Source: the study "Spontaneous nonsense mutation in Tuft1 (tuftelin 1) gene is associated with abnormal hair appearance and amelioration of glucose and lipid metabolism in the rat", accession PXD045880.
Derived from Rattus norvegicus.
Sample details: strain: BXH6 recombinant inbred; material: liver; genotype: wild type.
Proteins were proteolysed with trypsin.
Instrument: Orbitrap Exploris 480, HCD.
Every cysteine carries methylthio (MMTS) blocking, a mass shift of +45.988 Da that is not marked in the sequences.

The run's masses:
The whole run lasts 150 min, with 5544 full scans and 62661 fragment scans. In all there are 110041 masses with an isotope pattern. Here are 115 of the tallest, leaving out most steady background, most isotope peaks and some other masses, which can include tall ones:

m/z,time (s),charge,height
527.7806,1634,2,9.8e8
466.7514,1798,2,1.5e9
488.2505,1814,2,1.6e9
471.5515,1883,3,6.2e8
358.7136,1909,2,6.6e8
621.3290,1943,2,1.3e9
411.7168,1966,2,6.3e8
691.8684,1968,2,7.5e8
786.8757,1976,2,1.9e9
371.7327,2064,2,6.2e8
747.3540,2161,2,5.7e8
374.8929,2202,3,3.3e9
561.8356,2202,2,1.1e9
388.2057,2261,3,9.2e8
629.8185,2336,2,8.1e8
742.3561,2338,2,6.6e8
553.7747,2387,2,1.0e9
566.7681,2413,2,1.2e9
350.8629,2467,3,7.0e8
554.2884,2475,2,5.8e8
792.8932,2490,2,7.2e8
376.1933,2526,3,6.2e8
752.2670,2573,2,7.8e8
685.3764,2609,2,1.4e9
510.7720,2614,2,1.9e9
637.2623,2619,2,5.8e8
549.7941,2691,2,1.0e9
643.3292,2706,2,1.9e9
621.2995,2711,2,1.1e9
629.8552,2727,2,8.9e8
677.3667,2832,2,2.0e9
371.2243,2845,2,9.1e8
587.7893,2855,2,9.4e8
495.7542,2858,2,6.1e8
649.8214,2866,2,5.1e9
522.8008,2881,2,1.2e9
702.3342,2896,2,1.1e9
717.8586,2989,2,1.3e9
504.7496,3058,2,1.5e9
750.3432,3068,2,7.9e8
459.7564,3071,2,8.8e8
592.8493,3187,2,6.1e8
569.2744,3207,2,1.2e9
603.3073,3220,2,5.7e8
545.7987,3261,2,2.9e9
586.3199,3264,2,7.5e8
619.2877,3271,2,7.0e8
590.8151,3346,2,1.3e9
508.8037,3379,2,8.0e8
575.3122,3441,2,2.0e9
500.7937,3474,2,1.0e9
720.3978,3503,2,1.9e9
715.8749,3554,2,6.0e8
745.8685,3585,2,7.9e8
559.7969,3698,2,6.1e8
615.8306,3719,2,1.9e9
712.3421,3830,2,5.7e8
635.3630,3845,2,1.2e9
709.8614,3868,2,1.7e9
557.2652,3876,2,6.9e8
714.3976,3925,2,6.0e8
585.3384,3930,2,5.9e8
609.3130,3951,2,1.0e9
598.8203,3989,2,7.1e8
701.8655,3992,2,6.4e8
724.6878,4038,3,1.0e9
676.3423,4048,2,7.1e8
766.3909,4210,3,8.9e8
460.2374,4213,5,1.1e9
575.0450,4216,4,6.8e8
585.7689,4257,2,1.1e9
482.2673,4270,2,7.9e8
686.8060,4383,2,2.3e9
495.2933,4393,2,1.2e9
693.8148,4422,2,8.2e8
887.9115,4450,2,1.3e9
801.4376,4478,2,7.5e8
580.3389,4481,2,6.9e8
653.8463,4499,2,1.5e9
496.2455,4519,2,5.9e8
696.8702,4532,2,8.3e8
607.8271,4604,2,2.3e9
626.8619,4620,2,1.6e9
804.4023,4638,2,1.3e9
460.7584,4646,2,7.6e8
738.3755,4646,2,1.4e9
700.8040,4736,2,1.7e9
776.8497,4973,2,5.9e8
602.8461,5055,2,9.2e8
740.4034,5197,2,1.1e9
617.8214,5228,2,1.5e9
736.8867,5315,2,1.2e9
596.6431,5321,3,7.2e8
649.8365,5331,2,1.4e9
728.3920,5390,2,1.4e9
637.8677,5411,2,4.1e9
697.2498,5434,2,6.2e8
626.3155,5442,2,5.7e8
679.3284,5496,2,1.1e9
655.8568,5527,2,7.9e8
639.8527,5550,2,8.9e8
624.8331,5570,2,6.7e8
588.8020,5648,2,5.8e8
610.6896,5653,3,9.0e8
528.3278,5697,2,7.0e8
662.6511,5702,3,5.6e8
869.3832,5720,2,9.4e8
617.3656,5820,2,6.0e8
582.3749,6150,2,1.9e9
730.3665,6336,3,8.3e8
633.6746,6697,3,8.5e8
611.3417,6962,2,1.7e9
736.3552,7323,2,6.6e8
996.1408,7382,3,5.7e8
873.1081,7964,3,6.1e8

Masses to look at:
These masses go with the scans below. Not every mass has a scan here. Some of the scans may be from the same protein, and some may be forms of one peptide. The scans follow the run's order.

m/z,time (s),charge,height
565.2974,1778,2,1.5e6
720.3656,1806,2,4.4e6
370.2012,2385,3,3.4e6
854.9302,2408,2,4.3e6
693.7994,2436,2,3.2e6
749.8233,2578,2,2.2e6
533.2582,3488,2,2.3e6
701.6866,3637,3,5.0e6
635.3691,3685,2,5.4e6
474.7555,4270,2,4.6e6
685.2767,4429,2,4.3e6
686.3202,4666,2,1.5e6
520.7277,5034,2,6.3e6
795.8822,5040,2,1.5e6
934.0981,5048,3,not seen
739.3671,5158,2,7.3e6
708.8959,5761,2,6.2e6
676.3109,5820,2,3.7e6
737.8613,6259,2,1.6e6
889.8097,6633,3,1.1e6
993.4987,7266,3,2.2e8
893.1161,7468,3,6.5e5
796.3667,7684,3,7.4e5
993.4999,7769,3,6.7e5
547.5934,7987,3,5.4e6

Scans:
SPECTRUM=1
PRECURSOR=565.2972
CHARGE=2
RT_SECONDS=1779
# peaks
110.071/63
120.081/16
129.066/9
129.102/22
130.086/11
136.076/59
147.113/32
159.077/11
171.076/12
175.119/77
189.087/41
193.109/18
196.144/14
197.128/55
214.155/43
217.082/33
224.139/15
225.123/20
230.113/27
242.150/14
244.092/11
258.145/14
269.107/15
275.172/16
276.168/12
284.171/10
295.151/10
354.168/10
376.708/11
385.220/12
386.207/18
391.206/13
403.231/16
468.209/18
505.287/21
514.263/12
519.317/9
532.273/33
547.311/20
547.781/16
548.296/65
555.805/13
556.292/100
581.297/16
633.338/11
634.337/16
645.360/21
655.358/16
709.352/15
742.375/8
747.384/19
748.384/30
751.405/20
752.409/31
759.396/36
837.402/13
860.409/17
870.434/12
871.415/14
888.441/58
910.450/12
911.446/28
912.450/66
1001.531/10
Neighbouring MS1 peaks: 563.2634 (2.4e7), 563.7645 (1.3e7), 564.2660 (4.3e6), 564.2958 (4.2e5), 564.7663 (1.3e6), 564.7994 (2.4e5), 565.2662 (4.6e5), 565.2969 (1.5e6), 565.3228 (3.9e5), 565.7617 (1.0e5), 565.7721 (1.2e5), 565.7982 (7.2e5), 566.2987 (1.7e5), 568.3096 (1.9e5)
Call: QLENLEQQK
P(correct): 99%
Peak labels: 147.11 y1; 275.17 y2; 403.23 y3; 532.27 y4; 645.36 y5; 759.40 y6; 888.44 y7; 1001.53 y8; 242.15 b2; 129.10 y1-H2O; 130.09 y1-NH3; 258.15 y2-NH3; 385.22 y3-H2O; 386.21 y3-NH3; 514.26 y4-H2O; 742.38 y6-NH3; 870.43 y7-H2O; 871.42 y7-NH3; 224.14 b2-H2O; 225.12 b2-NH3; 354.17 b3-NH3; 468.21 b4-NH3; 581.30 b5-NH3; 709.35 b6-H2O; 837.40 b7-H2O; 214.16 a2; 556.29 precursor-H2O++

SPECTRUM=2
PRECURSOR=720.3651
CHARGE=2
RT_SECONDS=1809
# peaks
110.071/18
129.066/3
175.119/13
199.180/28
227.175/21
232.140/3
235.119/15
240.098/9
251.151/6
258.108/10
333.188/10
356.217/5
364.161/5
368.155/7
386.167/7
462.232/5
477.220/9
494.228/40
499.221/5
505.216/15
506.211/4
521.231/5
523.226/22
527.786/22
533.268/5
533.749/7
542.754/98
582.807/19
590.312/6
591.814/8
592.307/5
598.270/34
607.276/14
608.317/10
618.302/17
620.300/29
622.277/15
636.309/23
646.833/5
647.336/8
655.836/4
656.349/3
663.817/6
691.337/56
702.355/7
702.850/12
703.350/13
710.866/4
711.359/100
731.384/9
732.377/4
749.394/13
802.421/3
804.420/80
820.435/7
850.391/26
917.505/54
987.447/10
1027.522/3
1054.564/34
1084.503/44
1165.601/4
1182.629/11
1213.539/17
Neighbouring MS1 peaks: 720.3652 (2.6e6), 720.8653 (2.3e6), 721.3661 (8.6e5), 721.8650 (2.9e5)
Call: EQQHLLASAETGR
P(correct): 99%
Peak labels: 175.12 y1; 232.14 y2; 333.19 y3; 462.23 y4; 533.27 y5; 620.30 y6; 691.34 y7; 804.42 y8; 917.51 y9; 1054.56 y10; 527.79 y10++; 1182.63 y11; 591.81 y11++; 258.11 b2; 386.17 b3; 523.23 b4; 636.31 b5; 749.39 b6; 820.44 b7; 1165.60 y11-NH3; 582.81 y11-H2O++; 646.83 y12-H2O++; 647.34 y12-NH3++; 240.10 b2-H2O; 368.16 b3-H2O; 505.22 b4-H2O; 618.30 b5-H2O; 731.38 b6-H2O; 802.42 b7-H2O; 608.32 a5; 711.36 precursor-H2O++; 199.18 internal-LL-CO; 227.18 internal-LL; 251.15 internal-HL; 110.07 Imm-H

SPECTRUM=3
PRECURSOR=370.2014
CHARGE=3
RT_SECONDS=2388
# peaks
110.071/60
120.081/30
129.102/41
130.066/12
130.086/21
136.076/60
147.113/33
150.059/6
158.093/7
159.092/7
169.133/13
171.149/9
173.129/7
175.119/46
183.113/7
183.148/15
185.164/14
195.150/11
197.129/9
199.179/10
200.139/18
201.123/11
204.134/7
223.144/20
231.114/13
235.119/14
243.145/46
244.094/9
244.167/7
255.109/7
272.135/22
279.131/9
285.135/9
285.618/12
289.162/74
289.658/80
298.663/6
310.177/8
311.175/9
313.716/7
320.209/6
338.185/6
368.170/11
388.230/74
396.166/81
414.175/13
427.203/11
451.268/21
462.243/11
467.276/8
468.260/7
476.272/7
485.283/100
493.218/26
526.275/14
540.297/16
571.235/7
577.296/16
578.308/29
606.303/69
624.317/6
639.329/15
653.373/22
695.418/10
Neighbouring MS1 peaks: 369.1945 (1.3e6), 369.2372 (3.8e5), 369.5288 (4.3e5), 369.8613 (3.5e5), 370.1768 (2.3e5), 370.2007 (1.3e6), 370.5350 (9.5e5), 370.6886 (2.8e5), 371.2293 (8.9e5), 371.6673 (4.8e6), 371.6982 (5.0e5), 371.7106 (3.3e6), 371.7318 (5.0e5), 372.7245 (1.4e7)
Call: EFHPLPVNR
P(correct): 99%
Peak labels: 175.12 y1; 289.16 y2; 388.23 y3; 485.28 y4; 243.15 y4++; 695.42 y6; 414.18 b3; 624.32 b5; 158.09 y1-NH3; 272.14 y2-NH3; 467.28 y4-H2O; 468.26 y4-NH3; 396.17 b3-H2O; 493.22 b4-H2O; 606.30 b5-H2O; 169.13 internal-PV-CO; 197.13 internal-PV; 235.12 internal-HP; 285.14 internal-FH; 110.07 Imm-H; 120.08 Imm-F

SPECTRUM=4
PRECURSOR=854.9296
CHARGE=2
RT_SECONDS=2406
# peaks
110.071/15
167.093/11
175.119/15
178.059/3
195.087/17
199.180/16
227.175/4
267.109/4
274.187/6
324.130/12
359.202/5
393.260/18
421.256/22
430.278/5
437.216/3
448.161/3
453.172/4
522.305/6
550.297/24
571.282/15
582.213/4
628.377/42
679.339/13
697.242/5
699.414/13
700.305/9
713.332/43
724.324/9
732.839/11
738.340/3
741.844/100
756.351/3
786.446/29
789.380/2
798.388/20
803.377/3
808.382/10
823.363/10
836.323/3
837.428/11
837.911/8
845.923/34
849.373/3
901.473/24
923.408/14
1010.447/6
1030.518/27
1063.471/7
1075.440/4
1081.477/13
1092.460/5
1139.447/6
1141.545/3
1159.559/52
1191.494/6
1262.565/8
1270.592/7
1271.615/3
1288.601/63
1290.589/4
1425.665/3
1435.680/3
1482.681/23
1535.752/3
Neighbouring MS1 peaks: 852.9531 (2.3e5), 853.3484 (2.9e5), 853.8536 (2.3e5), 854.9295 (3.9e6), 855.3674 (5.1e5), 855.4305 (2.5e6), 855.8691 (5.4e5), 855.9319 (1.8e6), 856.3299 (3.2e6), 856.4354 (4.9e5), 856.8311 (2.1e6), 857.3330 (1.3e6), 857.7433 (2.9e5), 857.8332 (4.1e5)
Call: LIGHEEEDSAPTGVVR
P(correct): 99%
Peak labels: 175.12 y1; 274.19 y2; 430.28 y4; 628.38 y6; 699.41 y7; 786.45 y8; 901.47 y9; 1030.52 y10; 1159.56 y11; 1288.60 y12; 1425.67 y13; 713.33 y13++; 1482.68 y14; 741.84 y14++; 798.39 y15++; 227.18 b2; 421.26 b4; 550.30 b5; 679.34 b6; 808.38 b7; 923.41 b8; 1010.45 b9; 1081.48 b10; 1435.68 b14; 1141.55 y11-H2O; 571.28 y11-H2O++; 1270.59 y12-H2O; 732.84 y14-H2O++; 789.38 y15-H2O++; 1063.47 b10-H2O; 199.18 a2; 393.26 a4; 522.31 a5; 845.92 precursor-H2O++; 167.09 internal-GH-CO; 195.09 internal-GH; 267.11 internal-HE; 324.13 internal-GHE; 437.22 internal-IGHE; 453.17 internal-GHEE; 110.07 Imm-H

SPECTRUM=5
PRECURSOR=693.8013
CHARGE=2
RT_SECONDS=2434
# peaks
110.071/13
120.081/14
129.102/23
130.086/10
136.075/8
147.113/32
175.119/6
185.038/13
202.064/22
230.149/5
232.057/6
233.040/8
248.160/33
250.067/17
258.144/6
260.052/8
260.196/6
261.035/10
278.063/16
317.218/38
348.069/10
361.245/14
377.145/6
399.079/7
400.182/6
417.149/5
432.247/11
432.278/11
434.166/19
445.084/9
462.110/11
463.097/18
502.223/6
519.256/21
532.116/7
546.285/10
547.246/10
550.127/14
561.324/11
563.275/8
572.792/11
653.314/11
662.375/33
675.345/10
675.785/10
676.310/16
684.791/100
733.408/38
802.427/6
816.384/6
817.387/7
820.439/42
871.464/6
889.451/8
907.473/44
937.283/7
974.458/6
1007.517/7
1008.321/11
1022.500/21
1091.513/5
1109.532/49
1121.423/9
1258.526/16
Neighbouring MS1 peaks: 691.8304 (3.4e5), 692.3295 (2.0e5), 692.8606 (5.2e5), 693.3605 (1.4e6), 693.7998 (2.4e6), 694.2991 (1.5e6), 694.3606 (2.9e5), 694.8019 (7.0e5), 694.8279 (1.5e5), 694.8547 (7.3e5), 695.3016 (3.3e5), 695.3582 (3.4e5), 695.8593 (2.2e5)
Call: QCSDSSATEALTK
P(correct): 99%
Peak labels: 147.11 y1; 248.16 y2; 361.25 y3; 432.28 y4; 561.32 y5; 662.38 y6; 733.41 y7; 820.44 y8; 907.47 y9; 1022.50 y10; 1109.53 y11; 1258.53 y12; 278.06 b2; 129.10 y1-H2O; 130.09 y1-NH3; 230.15 y2-H2O; 802.43 y8-H2O; 1091.51 y11-H2O; 260.05 b2-H2O; 261.04 b2-NH3; 348.07 b3-NH3; 462.11 b4-H2O; 463.10 b4-NH3; 550.13 b5-NH3; 1121.42 b11-H2O; 250.07 a2; 684.79 precursor-H2O++

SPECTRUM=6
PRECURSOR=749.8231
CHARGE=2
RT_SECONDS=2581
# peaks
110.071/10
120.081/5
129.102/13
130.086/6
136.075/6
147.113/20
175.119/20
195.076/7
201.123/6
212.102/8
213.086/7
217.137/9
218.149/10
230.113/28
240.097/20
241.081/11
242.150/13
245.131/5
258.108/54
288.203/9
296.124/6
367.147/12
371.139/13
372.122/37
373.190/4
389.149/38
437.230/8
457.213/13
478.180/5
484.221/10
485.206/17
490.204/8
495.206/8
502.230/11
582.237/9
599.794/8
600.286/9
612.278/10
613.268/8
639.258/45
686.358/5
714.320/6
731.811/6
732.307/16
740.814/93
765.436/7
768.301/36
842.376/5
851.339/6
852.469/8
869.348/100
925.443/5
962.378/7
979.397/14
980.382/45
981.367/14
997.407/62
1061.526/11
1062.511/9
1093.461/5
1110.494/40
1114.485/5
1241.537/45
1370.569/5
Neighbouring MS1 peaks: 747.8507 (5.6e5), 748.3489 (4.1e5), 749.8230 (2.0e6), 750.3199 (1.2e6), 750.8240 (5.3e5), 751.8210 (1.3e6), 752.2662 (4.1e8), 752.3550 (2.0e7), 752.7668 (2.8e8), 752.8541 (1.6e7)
Call: QEMLQTEGSQCAK
P(correct): 99%
Peak labels: 147.11 y1; 218.15 y2; 367.15 y3; 495.21 y4; 582.24 y5; 639.26 y6; 768.30 y7; 869.35 y8; 997.41 y9; 1110.49 y10; 1241.54 y11; 1370.57 y12; 258.11 b2; 389.15 b3; 502.23 b4; 129.10 y1-H2O; 130.09 y1-NH3; 201.12 y2-NH3; 478.18 y4-NH3; 851.34 y8-H2O; 979.40 y9-H2O; 980.38 y9-NH3; 490.20 y9-H2O++; 1093.46 y10-NH3; 240.10 b2-H2O; 241.08 b2-NH3; 371.14 b3-H2O; 372.12 b3-NH3; 484.22 b4-H2O; 485.21 b4-NH3; 612.28 b5-H2O; 613.27 b5-NH3; 842.38 b7-H2O; 1114.49 b10-H2O; 230.11 a2; 740.81 precursor-H2O++; 217.14 internal-ML-CO; 242.15 internal-LQ; 245.13 internal-ML; 373.19 internal-MLQ

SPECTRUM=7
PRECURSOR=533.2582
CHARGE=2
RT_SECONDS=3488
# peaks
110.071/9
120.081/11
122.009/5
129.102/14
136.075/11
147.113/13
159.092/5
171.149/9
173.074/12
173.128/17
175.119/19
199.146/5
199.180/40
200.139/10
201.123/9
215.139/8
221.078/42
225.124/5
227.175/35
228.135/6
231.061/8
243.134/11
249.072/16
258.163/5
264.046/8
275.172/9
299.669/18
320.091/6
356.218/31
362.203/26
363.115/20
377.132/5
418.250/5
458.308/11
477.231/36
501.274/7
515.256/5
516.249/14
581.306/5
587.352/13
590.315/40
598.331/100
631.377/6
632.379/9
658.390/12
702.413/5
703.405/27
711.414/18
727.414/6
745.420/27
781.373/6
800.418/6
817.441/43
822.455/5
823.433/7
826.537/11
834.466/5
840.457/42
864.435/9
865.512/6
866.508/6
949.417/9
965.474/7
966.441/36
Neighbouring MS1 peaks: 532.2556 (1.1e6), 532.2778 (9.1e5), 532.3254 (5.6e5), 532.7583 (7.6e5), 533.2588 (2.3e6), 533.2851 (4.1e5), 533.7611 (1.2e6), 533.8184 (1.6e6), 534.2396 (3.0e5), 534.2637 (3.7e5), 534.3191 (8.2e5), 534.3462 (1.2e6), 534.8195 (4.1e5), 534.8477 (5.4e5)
Call: VCNLIDSGAK
P(correct): 99%
Peak labels: 147.11 y1; 275.17 y3; 362.20 y4; 477.23 y5; 590.32 y6; 703.41 y7; 817.44 y8; 966.44 y9; 249.07 b2; 363.12 b3; 129.10 y1-H2O; 200.14 y2-H2O; 201.12 y2-NH3; 800.42 y8-NH3; 949.42 y9-NH3; 231.06 b2-H2O; 221.08 a2; 377.13 internal-CNL

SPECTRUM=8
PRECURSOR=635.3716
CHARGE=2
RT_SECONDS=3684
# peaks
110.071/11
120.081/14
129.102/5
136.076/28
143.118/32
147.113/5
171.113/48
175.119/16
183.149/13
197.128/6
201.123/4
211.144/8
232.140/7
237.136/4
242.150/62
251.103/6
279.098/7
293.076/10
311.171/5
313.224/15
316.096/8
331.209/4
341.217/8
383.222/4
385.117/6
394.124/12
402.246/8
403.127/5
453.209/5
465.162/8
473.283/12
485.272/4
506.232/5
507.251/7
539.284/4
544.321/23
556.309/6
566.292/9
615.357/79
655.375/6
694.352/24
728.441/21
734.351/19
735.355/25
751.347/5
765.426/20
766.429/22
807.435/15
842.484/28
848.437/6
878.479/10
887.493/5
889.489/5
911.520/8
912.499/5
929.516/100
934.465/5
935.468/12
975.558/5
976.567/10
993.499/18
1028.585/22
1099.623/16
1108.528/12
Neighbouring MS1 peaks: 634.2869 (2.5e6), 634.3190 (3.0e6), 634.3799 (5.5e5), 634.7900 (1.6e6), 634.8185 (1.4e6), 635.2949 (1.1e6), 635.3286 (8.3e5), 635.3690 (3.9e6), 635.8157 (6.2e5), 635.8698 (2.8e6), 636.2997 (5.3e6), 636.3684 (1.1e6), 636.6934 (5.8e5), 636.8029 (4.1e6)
Call: VAAVSNIAAAAVGR
P(correct): 99%
Peak labels: 175.12 y1; 232.14 y2; 331.21 y3; 402.25 y4; 473.28 y5; 544.32 y6; 615.36 y7; 728.44 y8; 842.48 y9; 929.52 y10; 1028.59 y11; 1099.62 y12; 171.11 b2; 242.15 b3; 341.22 b4; 655.38 b7; 143.12 a2; 313.22 a4
Probably co-isolated: YDDAIQLYDR/2 at m/z 636.30, with 279.10 b2; 394.12 b3; 453.21 y3; 465.16 b4; 566.29 y4; 694.35 y5; 807.44 y6; 993.50 y8; 1108.53 y9

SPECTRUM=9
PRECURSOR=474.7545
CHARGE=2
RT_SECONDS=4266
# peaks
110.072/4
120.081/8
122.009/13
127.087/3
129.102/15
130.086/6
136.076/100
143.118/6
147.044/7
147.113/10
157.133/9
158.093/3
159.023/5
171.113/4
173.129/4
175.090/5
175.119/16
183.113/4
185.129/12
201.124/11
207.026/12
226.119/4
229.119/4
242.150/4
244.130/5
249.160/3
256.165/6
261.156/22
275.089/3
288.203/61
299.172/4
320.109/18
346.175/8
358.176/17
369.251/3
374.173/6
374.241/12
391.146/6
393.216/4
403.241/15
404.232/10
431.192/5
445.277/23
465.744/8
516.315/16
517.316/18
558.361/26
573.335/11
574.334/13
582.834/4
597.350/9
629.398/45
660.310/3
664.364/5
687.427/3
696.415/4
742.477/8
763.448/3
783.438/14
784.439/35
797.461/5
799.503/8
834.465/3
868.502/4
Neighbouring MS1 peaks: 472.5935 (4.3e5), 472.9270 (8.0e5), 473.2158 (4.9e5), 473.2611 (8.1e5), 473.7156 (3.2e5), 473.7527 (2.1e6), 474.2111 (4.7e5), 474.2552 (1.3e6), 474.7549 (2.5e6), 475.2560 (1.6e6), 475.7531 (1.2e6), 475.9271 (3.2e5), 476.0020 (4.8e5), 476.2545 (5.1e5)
Call: CGLALALNK
P(correct): 99%
Peak labels: 147.11 y1; 261.16 y2; 374.24 y3; 445.28 y4; 558.36 y5; 629.40 y6; 742.48 y7; 799.50 y8; 207.03 b2; 320.11 b3; 391.15 b4; 129.10 y1-H2O; 130.09 y1-NH3; 244.13 y2-NH3; 122.01 a1; 465.74 precursor-H2O++; 242.15 internal-GLA; 256.17 internal-ALA; 299.17 internal-ALN; 369.25 internal-LALA

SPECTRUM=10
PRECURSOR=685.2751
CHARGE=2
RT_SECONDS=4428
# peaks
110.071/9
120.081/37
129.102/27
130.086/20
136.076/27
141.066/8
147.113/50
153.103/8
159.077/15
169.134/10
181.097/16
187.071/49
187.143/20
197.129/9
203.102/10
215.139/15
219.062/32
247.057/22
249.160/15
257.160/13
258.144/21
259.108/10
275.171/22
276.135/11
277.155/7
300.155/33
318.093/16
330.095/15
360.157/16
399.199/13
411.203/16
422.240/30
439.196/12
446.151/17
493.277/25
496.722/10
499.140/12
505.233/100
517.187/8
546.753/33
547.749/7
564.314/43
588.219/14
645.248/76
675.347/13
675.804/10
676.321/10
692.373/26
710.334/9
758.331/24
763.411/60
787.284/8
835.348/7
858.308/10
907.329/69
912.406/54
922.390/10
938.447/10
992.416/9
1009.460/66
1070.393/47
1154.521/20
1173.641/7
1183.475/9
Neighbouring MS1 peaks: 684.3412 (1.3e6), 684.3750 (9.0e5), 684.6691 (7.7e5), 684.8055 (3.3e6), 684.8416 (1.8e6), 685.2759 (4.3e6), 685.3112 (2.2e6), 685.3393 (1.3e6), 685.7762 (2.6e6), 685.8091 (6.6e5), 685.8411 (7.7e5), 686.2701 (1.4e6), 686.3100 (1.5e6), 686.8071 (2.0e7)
Call: GELYCLPCHDK
P(correct): 99%
Peak labels: 147.11 y1; 399.20 y3; 645.25 y5; 758.33 y6; 907.33 y7; 1070.39 y8; 1183.48 y9; 187.07 b2; 300.16 b3; 129.10 y1-H2O; 130.09 y1-NH3; 159.08 a2; 499.14 internal-PCHD; 110.07 Imm-H; 136.08 Imm-Y

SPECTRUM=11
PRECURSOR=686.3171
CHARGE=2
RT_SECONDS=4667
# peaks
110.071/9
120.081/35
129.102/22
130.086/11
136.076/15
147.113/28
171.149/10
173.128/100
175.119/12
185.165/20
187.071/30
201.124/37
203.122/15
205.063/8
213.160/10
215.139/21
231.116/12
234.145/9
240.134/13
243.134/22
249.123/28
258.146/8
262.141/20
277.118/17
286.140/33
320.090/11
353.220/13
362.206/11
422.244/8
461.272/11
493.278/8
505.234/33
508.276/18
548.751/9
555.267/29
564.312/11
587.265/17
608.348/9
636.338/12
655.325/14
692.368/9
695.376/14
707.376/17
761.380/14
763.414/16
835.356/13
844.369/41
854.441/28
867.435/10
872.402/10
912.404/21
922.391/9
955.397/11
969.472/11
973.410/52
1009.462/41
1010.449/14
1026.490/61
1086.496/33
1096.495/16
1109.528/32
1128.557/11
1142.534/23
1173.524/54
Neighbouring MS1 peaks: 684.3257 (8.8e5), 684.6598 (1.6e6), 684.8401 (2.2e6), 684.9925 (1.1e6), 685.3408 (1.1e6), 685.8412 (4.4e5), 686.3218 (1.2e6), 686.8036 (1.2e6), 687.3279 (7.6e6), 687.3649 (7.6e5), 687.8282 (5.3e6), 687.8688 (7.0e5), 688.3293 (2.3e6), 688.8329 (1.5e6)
Call: EGVIECSFVQSK
P(correct): 99%
Peak labels: 147.11 y1; 234.15 y2; 362.21 y3; 461.27 y4; 695.38 y6; 844.37 y7; 973.41 y8; 1086.50 y9; 187.07 b2; 286.14 b3; 129.10 y1-H2O; 130.09 y1-NH3; 955.40 y8-H2O; 258.15 a3; 120.08 Imm-F

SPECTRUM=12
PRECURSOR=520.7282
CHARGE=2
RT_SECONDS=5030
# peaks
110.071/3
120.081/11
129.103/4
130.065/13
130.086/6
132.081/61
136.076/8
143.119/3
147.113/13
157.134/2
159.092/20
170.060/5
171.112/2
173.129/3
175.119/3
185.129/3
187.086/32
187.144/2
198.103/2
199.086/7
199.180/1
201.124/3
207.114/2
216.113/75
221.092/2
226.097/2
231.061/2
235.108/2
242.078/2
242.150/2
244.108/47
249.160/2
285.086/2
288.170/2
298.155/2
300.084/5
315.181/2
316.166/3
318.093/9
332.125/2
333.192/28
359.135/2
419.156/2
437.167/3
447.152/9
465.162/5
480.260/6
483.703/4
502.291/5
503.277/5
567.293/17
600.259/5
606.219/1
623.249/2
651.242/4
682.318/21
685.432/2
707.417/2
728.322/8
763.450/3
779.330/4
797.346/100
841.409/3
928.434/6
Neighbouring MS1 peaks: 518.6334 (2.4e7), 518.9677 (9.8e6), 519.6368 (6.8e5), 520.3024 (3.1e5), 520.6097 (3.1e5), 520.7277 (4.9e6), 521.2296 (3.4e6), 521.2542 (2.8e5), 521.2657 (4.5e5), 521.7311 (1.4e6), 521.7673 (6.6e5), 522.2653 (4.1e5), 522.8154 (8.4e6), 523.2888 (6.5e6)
Call: GWDDSFWK
P(correct): 99%
Peak labels: 147.11 y1; 333.19 y2; 480.26 y3; 567.29 y4; 682.32 y5; 797.35 y6; 244.11 b2; 359.14 b3; 129.10 y1-H2O; 130.09 y1-NH3; 315.18 y2-H2O; 316.17 y2-NH3; 779.33 y6-H2O; 483.70 y7-NH3++; 226.10 b2-H2O; 216.11 a2; 207.11 internal-SF-CO; 231.06 internal-DD; 235.11 internal-SF; 300.08 internal-DDS-H2O; 318.09 internal-DDS; 465.16 internal-DDSF; 120.08 Imm-F; 159.09 Imm-W

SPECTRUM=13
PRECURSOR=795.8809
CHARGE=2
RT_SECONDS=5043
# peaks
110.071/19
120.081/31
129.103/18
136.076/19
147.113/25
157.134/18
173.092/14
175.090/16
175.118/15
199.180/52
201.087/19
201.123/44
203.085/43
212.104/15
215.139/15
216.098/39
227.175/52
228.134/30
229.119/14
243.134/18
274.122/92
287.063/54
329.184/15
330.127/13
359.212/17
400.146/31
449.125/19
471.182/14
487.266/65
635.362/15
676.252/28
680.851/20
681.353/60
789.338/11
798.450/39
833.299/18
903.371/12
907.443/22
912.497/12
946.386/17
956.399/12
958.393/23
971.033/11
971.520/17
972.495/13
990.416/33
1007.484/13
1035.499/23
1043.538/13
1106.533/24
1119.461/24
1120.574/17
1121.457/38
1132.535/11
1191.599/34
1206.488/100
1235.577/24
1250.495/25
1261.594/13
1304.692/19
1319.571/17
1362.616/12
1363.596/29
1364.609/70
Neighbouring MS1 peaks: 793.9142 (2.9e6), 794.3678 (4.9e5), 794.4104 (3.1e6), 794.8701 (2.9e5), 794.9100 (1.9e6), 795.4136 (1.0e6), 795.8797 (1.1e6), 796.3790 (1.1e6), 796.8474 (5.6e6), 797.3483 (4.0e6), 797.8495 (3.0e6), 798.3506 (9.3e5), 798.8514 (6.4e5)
Call: CHLAIDEQPLMFK
P(correct): 99%
Peak labels: 147.11 y1; 635.36 y5; 1007.48 y8; 1120.57 y9; 1191.60 y10; 1304.69 y11; 287.06 b2; 400.15 b3; 471.18 b4; 956.40 b8; 129.10 y1-H2O; 110.07 Imm-H; 120.08 Imm-F
Probably co-isolated: VQEEAQCLVEELR/2 at m/z 796.37, with 175.12 y1; 228.13 b2; 907.44 y7; 1035.50 y8; 1106.53 y9; 1235.58 y10; 1364.61 y11

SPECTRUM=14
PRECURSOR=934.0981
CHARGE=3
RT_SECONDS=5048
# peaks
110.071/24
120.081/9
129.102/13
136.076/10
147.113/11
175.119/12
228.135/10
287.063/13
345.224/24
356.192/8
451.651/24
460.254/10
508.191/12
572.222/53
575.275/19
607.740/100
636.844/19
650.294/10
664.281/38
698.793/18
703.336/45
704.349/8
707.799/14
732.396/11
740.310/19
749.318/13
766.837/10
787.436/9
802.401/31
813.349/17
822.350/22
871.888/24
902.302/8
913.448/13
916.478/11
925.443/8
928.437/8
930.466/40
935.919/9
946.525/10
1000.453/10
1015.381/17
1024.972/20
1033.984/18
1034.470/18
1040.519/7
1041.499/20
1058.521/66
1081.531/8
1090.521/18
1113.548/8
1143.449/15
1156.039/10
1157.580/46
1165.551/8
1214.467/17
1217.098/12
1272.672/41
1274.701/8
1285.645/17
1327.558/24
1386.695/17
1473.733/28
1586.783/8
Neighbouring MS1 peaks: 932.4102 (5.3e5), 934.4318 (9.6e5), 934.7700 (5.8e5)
Call: HCAYEHDIQALSTQVQQVQDDGLR
P(correct): 99%
Peak labels: 175.12 y1; 345.22 y3; 460.25 y4; 575.28 y5; 703.34 y6; 802.40 y7; 930.47 y8; 1058.52 y9; 1157.58 y10; 1285.65 y11; 1386.70 y12; 1473.73 y13; 287.06 b2; 902.30 b7; 451.65 b7++; 1015.38 b8; 508.19 b8++; 1143.45 b9; 572.22 b9++; 1214.47 b10; 607.74 b10++; 1327.56 b11; 664.28 b11++; 707.80 b12++; 822.35 b14++; 871.89 b15++; 935.92 b16++; 913.45 y8-NH3; 1040.52 y9-H2O; 1041.50 y9-NH3; 698.79 b12-H2O++; 749.32 b13-H2O++; 813.35 b14-H2O++; 228.14 internal-QV; 356.19 internal-QVQ; 110.07 Imm-H; 136.08 Imm-Y

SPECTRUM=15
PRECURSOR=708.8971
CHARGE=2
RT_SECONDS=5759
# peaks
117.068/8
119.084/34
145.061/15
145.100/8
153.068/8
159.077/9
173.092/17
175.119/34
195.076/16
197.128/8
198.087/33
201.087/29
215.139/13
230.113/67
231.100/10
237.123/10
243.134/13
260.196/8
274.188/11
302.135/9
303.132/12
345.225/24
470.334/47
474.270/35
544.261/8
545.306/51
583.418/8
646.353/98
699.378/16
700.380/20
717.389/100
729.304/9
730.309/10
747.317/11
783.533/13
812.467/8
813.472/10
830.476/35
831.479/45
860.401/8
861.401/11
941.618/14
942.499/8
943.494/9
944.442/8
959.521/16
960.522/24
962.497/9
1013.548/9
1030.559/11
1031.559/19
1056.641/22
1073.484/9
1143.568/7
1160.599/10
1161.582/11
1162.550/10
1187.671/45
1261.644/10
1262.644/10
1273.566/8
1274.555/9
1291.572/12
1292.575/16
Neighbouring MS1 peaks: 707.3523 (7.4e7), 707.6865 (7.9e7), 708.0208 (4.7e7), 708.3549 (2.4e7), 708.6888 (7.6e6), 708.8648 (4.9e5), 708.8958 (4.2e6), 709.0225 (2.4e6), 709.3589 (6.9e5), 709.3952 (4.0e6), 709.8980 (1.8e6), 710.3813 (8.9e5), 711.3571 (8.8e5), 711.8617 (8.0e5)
Call: TQMDGTSLLPILK
P(correct): 99%
Peak labels: 260.20 y2; 470.33 y4; 583.42 y5; 783.53 y7; 1187.67 y11; 230.11 b2; 700.38 precursor-NH3++
Probably co-isolated: GSASSDLELTEAELATAEAVR/3 at m/z 707.35, with 145.06 b2; 175.12 y1; 274.19 y2; 303.13 b4; 345.23 y3; 474.27 y4; 545.31 y5; 646.35 y6; 717.39 y7; 747.32 b8; 830.48 y8; 860.40 b9; 959.52 y9; 1030.56 y10

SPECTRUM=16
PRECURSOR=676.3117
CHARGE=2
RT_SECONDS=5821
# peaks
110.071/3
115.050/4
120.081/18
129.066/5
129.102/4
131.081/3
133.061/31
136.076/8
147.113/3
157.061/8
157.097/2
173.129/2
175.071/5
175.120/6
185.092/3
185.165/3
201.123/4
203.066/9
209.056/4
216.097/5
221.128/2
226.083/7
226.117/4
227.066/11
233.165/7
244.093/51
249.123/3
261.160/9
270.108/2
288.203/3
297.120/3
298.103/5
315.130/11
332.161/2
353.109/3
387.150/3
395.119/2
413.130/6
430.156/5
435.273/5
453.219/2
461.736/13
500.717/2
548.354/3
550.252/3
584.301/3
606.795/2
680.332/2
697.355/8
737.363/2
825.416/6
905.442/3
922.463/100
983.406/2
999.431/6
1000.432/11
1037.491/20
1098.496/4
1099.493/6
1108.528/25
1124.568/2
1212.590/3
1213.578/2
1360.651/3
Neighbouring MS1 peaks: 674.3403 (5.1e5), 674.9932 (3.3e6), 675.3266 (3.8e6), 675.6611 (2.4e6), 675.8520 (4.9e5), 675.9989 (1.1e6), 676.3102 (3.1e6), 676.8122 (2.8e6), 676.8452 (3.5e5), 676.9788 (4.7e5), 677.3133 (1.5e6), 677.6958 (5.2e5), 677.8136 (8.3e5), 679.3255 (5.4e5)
Call: DQADPQCLFLR
P(correct): 99%
Peak labels: 175.12 y1; 288.20 y2; 435.27 y3; 548.35 y4; 697.36 y5; 825.42 y6; 922.46 y7; 461.74 y7++; 1037.49 y8; 1108.53 y9; 244.09 b2; 315.13 b3; 430.16 b4; 680.33 y5-NH3; 905.44 y7-NH3; 453.22 y7-NH3++; 226.08 b2-H2O; 227.07 b2-NH3; 297.12 b3-H2O; 298.10 b3-NH3; 413.13 b4-NH3; 216.10 a2; 226.12 internal-PQ; 233.17 internal-LF-CO; 261.16 internal-LF; 120.08 Imm-F

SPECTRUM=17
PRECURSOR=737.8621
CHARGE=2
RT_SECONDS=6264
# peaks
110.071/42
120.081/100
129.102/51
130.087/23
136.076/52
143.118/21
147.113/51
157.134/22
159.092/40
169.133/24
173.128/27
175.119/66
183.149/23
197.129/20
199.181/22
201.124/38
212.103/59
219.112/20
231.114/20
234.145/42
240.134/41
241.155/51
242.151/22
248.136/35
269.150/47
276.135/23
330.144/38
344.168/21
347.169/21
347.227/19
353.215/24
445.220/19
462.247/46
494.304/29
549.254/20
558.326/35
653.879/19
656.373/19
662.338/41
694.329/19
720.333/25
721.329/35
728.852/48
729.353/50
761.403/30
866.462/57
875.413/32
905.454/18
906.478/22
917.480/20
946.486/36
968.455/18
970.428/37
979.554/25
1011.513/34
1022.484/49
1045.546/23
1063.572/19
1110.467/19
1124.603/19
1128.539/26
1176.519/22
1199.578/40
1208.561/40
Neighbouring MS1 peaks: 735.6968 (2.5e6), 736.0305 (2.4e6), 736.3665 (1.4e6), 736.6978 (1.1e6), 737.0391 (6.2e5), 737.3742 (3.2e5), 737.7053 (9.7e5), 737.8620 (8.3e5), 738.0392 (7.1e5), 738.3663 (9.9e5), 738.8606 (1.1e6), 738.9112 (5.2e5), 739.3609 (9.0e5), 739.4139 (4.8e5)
Call: QFACLSDAVFISK
P(correct): 99%
Peak labels: 147.11 y1; 234.15 y2; 347.23 y3; 494.30 y4; 866.46 y8; 979.55 y9; 1128.54 y10; 1199.58 y11; 276.14 b2; 347.17 b3; 129.10 y1-H2O; 130.09 y1-NH3; 330.14 b3-NH3; 1110.47 b10-H2O; 248.14 a2; 728.85 precursor-H2O++; 729.35 precursor-NH3++; 120.08 Imm-F

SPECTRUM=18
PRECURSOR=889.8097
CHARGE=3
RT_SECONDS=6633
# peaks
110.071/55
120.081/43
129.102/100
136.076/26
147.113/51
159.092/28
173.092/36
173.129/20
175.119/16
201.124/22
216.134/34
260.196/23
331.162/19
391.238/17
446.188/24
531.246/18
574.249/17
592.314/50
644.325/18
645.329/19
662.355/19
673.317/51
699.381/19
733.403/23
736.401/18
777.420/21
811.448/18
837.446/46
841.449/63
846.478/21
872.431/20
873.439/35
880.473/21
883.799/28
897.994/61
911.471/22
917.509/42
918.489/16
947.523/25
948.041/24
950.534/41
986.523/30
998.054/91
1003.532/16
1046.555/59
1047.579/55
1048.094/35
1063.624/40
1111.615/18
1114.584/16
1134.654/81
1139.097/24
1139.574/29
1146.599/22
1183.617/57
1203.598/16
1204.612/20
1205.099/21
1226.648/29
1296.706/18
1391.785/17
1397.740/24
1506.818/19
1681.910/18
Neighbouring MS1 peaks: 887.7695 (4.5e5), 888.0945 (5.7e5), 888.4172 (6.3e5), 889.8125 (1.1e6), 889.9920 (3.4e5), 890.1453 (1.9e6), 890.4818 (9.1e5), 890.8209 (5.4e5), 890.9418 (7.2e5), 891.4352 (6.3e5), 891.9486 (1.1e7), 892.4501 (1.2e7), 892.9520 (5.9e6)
Call: SKDDQVTVIGAGVTLHEALAAAEMLK
P(correct): 99%
Peak labels: 147.11 y1; 260.20 y2; 391.24 y3; 662.36 y6; 733.40 y7; 846.48 y8; 917.51 y9; 1046.56 y10; 1183.62 y11; 592.31 y11++; 1296.71 y12; 1397.74 y13; 699.38 y13++; 777.42 y15++; 1681.91 y17; 841.45 y17++; 897.99 y18++; 947.52 y19++; 998.05 y20++; 1047.58 y21++; 1111.62 y22++; 1226.65 y24++; 216.13 b2; 331.16 b3; 446.19 b4; 574.25 b5; 673.32 b6; 873.44 b8; 986.52 b9; 1114.58 b11; 911.47 b18++; 1003.53 b20++; 1139.10 b23++; 1204.61 b24++; 129.10 y1-H2O; 645.33 y6-NH3; 883.80 precursor-H2O+++; 173.13 internal-VT-CO; 201.12 internal-VT; 110.07 Imm-H

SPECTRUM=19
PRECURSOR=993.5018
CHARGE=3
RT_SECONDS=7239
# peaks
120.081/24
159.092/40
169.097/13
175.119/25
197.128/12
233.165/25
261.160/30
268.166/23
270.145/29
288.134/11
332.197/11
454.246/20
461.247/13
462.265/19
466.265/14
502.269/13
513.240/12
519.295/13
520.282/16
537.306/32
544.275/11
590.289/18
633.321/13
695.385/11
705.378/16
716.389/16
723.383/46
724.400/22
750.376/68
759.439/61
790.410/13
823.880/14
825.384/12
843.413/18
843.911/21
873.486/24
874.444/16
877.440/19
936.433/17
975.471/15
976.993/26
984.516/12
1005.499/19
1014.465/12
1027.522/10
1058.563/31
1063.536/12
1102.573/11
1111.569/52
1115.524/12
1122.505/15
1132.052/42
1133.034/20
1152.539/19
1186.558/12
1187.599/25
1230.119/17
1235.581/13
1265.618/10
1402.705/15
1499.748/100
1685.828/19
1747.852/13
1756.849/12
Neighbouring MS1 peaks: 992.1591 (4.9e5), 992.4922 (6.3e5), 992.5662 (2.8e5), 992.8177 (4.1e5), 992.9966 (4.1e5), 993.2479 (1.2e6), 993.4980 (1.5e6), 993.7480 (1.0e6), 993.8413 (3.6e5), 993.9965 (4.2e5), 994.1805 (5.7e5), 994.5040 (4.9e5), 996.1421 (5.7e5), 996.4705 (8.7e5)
Call: ASFITPVPGGVGPMTVAMLM[Oxidation]QSTVESAQR
P(correct): 90%
Peak labels: 175.12 y1; 461.25 y4; 590.29 y5; 790.41 y7; 877.44 y8; 1005.50 y9; 1152.54 y10; 1265.62 y11; 633.32 y11++; 1132.05 y22++; 1230.12 y24++; 520.28 b5; 716.39 b7; 288.13 b3-H2O; 502.27 b5-H2O; 120.08 Imm-F

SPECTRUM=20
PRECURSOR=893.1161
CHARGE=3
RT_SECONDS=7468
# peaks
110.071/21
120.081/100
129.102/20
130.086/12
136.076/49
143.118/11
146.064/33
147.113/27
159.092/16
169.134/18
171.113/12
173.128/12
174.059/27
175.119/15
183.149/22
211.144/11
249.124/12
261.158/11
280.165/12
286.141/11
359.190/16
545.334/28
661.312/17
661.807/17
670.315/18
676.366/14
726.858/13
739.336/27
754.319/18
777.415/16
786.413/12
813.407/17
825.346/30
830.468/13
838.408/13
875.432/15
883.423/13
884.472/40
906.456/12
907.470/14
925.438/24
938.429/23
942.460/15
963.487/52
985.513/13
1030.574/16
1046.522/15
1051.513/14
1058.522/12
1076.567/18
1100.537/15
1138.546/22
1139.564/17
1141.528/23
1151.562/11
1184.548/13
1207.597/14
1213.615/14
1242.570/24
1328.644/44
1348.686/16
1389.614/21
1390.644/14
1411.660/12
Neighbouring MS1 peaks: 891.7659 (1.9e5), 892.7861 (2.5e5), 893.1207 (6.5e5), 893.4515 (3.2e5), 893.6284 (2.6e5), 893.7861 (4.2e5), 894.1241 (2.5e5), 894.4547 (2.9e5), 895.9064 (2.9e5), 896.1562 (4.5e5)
Call: GLQVVEHACSVTSLMLGETMPSITK
P(correct): 90%
Peak labels: 147.11 y1; 545.33 y5; 676.37 y6; 777.42 y7; 906.46 y8; 963.49 y9; 1076.57 y10; 1207.60 y11; 171.11 b2; 129.10 y1-H2O; 130.09 y1-NH3; 670.32 b13-H2O++; 726.86 b14-H2O++; 143.12 a2; 110.07 Imm-H
Probably co-isolated: AIEREDVETGLDPLSLLATECVEK/3 at m/z 892.78, with 813.41 b7; 825.35 y7; 938.43 y8; 1051.51 y9; 1138.55 y10; 1348.69 y12

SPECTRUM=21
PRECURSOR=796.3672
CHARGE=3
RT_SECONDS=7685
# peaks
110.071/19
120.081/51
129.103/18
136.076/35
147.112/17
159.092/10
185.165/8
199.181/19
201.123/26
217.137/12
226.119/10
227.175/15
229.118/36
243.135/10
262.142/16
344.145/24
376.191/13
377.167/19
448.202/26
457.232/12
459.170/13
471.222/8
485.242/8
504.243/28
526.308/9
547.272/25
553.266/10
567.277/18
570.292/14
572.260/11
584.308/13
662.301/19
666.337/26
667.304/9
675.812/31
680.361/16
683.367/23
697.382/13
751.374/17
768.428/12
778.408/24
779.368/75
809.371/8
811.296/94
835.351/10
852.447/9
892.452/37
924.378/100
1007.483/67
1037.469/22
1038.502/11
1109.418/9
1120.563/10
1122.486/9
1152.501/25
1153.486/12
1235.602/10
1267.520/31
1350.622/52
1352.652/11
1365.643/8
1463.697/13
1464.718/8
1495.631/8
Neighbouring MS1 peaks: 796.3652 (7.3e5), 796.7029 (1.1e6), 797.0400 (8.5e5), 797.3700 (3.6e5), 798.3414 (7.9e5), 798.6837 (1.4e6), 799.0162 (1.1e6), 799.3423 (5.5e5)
Call: LEHGDGGILDLDDILCDVADDK
P(correct): 99%
Peak labels: 147.11 y1; 262.14 y2; 377.17 y3; 448.20 y4; 547.27 y5; 662.30 y6; 811.30 y7; 924.38 y8; 1037.47 y9; 1152.50 y10; 1267.52 y11; 1495.63 y13; 243.14 b2; 779.37 b8; 892.45 b9; 1007.48 b10; 504.24 b10++; 1120.56 b11; 1235.60 b12; 1350.62 b13; 675.81 b13++; 1463.70 b14; 129.10 y1-H2O; 751.37 a8; 199.18 internal-IL-CO; 201.12 internal-LD-CO; 227.18 internal-IL; 229.12 internal-LD; 344.15 internal-DLD; 457.23 internal-LDLD; 459.17 internal-DLDD; 110.07 Imm-H

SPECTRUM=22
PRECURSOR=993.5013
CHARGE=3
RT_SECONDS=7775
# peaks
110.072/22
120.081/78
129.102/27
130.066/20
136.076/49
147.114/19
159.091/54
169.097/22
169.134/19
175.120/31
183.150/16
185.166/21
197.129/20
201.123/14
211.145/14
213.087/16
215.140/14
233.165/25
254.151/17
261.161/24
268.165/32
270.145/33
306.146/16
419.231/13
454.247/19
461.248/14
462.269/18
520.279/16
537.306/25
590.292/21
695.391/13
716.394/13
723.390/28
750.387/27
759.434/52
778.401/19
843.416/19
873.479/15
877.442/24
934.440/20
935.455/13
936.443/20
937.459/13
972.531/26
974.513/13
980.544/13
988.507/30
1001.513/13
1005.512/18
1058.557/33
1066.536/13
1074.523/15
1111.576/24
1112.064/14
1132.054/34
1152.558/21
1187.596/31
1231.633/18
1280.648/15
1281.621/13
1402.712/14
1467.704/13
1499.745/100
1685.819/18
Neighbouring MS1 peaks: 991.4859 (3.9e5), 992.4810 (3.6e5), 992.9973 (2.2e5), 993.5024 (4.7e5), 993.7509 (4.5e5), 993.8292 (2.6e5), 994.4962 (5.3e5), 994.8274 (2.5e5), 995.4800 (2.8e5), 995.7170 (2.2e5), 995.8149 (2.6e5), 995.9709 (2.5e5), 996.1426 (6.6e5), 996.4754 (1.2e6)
The same precursor as scan 19, but 9 min later. Recurring here: scan 19's b5, b7, y1, y4, y5, y8, y9 and y22++.
Call: ASFITPVPGGVGPMTVAMLM[Oxidation]QSTVESAQR
P(correct): 60%
Close rivals: ASFITPVPGGVGPMTVAM[Oxidation]LMQSTVESAQR 25%
These differ only in where the modification sits.
Peak labels for the first candidate: 175.12 y1; 461.25 y4; 590.29 y5; 877.44 y8; 1005.51 y9; 1467.70 y13; 1132.05 y22++; 1280.65 y25++; 306.15 b3; 419.23 b4; 520.28 b5; 716.39 b7; 1074.52 y21-H2O++; 254.15 internal-VPG; 120.08 Imm-F

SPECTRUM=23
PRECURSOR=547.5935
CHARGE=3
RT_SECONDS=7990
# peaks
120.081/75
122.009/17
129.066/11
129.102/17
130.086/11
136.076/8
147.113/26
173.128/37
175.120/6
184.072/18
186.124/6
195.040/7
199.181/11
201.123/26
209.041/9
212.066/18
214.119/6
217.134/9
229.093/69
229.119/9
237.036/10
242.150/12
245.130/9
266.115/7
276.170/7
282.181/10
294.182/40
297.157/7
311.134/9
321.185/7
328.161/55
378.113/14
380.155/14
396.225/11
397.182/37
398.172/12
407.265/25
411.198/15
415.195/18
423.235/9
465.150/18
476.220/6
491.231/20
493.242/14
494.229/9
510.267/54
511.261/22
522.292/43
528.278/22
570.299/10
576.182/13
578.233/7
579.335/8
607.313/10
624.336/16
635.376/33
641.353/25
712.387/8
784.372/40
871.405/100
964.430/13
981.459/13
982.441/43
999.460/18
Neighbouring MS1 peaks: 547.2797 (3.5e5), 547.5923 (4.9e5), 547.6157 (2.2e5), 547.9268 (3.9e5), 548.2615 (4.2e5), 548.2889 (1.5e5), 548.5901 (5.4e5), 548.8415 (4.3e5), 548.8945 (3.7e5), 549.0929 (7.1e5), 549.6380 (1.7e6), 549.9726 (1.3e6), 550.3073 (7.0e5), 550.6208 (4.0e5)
Call: TVPFCSTFAAFFTR
P(correct): 99%
Peak labels: 175.12 y1; 276.17 y2; 423.24 y3; 570.30 y4; 641.35 y5; 712.39 y6; 201.12 b2; 173.13 a2; 120.08 Imm-F

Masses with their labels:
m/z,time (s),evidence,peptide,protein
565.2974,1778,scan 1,QLENLEQQK,Atp6v1h
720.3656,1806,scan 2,EQQHLLASAETGR,Sptbn2
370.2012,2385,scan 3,EFHPLPVNR,Fggy
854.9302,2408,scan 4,LIGHEEEDSAPTGVVR,Igtp
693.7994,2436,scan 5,QCSDSSATEALTK,Gcn1
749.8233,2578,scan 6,QEMLQTEGSQCAK,Atp6v1h
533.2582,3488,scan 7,VCNLIDSGAK,Aldh6a1
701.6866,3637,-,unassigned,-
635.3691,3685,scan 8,VAAVSNIAAAAVGR,Pdxdc1
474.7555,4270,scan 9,CGLALALNK,Gcn1
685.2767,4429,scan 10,GELYCLPCHDK,LIM and senescent cell antigen-like-containing domain protein (A6K3T2)
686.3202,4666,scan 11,EGVIECSFVQSK,Mdh2
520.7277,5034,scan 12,GWDDSFWK,Fggy
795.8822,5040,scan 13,CHLAIDEQPLMFK,a variant or close relative of LIM and senescent cell antigen-like-containing domain protein (A6K3T2)
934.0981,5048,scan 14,HCAYEHDIQALSTQVQQVQDDGLR,Sptbn2
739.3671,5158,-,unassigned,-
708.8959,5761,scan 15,TQMDGTSLLPILK,Gns
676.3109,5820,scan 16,DQADPQCLFLR,Sptbn2
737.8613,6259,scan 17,QFACLSDAVFISK,Igtp
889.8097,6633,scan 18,SKDDQVTVIGAGVTLHEALAAAEMLK,Tkt
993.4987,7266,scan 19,ASFITPVPGGVGPMTVAMLM[Oxidation]QSTVESAQR,Mthfd1
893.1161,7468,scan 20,GLQVVEHACSVTSLMLGETMPSITK,Aldh6a1
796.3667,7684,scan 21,LEHGDGGILDLDDILCDVADDK,Pard3
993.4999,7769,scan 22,ASFITPVPGGVGPMTVAMLM[Oxidation]QSTVESAQR (site uncertain),Mthfd1
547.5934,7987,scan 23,TVPFCSTFAAFFTR,Tkt

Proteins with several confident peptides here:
- Scans 1 and 6: 2 peptides of V-type proton ATPase subunit H (Atp6v1h, A0A8I6ACJ2). These scans cover residues 63-75 and 299-307 of its 485 residues.
- Scans 2, 14 and 16: 3 peptides of Spectrin beta chain, non-erythrocytic 2 (Sptbn2, Q9QWN8). These scans cover residues 659-671, 1134-1144 and 1842-1865 of its 2388 residues.
- Scans 3 and 12: 2 peptides of FGGY carbohydrate kinase domain-containing protein (Fggy, F1LSP9). These scans cover residues 126-134 and 232-239 of its 582 residues.
- Scans 4 and 17: 2 peptides of Ac2-233 (Igtp, Q7TPJ1). These scans cover residues 615-630 and 1074-1086 of its 1431 residues.
- Scans 5 and 9: 2 peptides of Stalled ribosome sensor GCN1 (Gcn1, F1LRI5). These scans cover residues 328-340 and 1235-1243 of its 2671 residues.
- Scans 7 and 20: 2 peptides of Methylmalonate-semialdehyde/malonate-semialdehyde dehydrogenase [acylating], mitochondrial (Aldh6a1, Q02253). These scans cover residues 141-165 and 367-376 of its 535 residues.
- Scans 10 and 13: 2 peptides of LIM and senescent cell antigen-like-containing domain protein (RGD1560732_predicted, A6K3T2) or of its close relatives.
- Scans 18 and 23: 2 peptides of Transketolase (Tkt, P50137). These scans cover residues 382-395 and 498-523 of its 623 residues.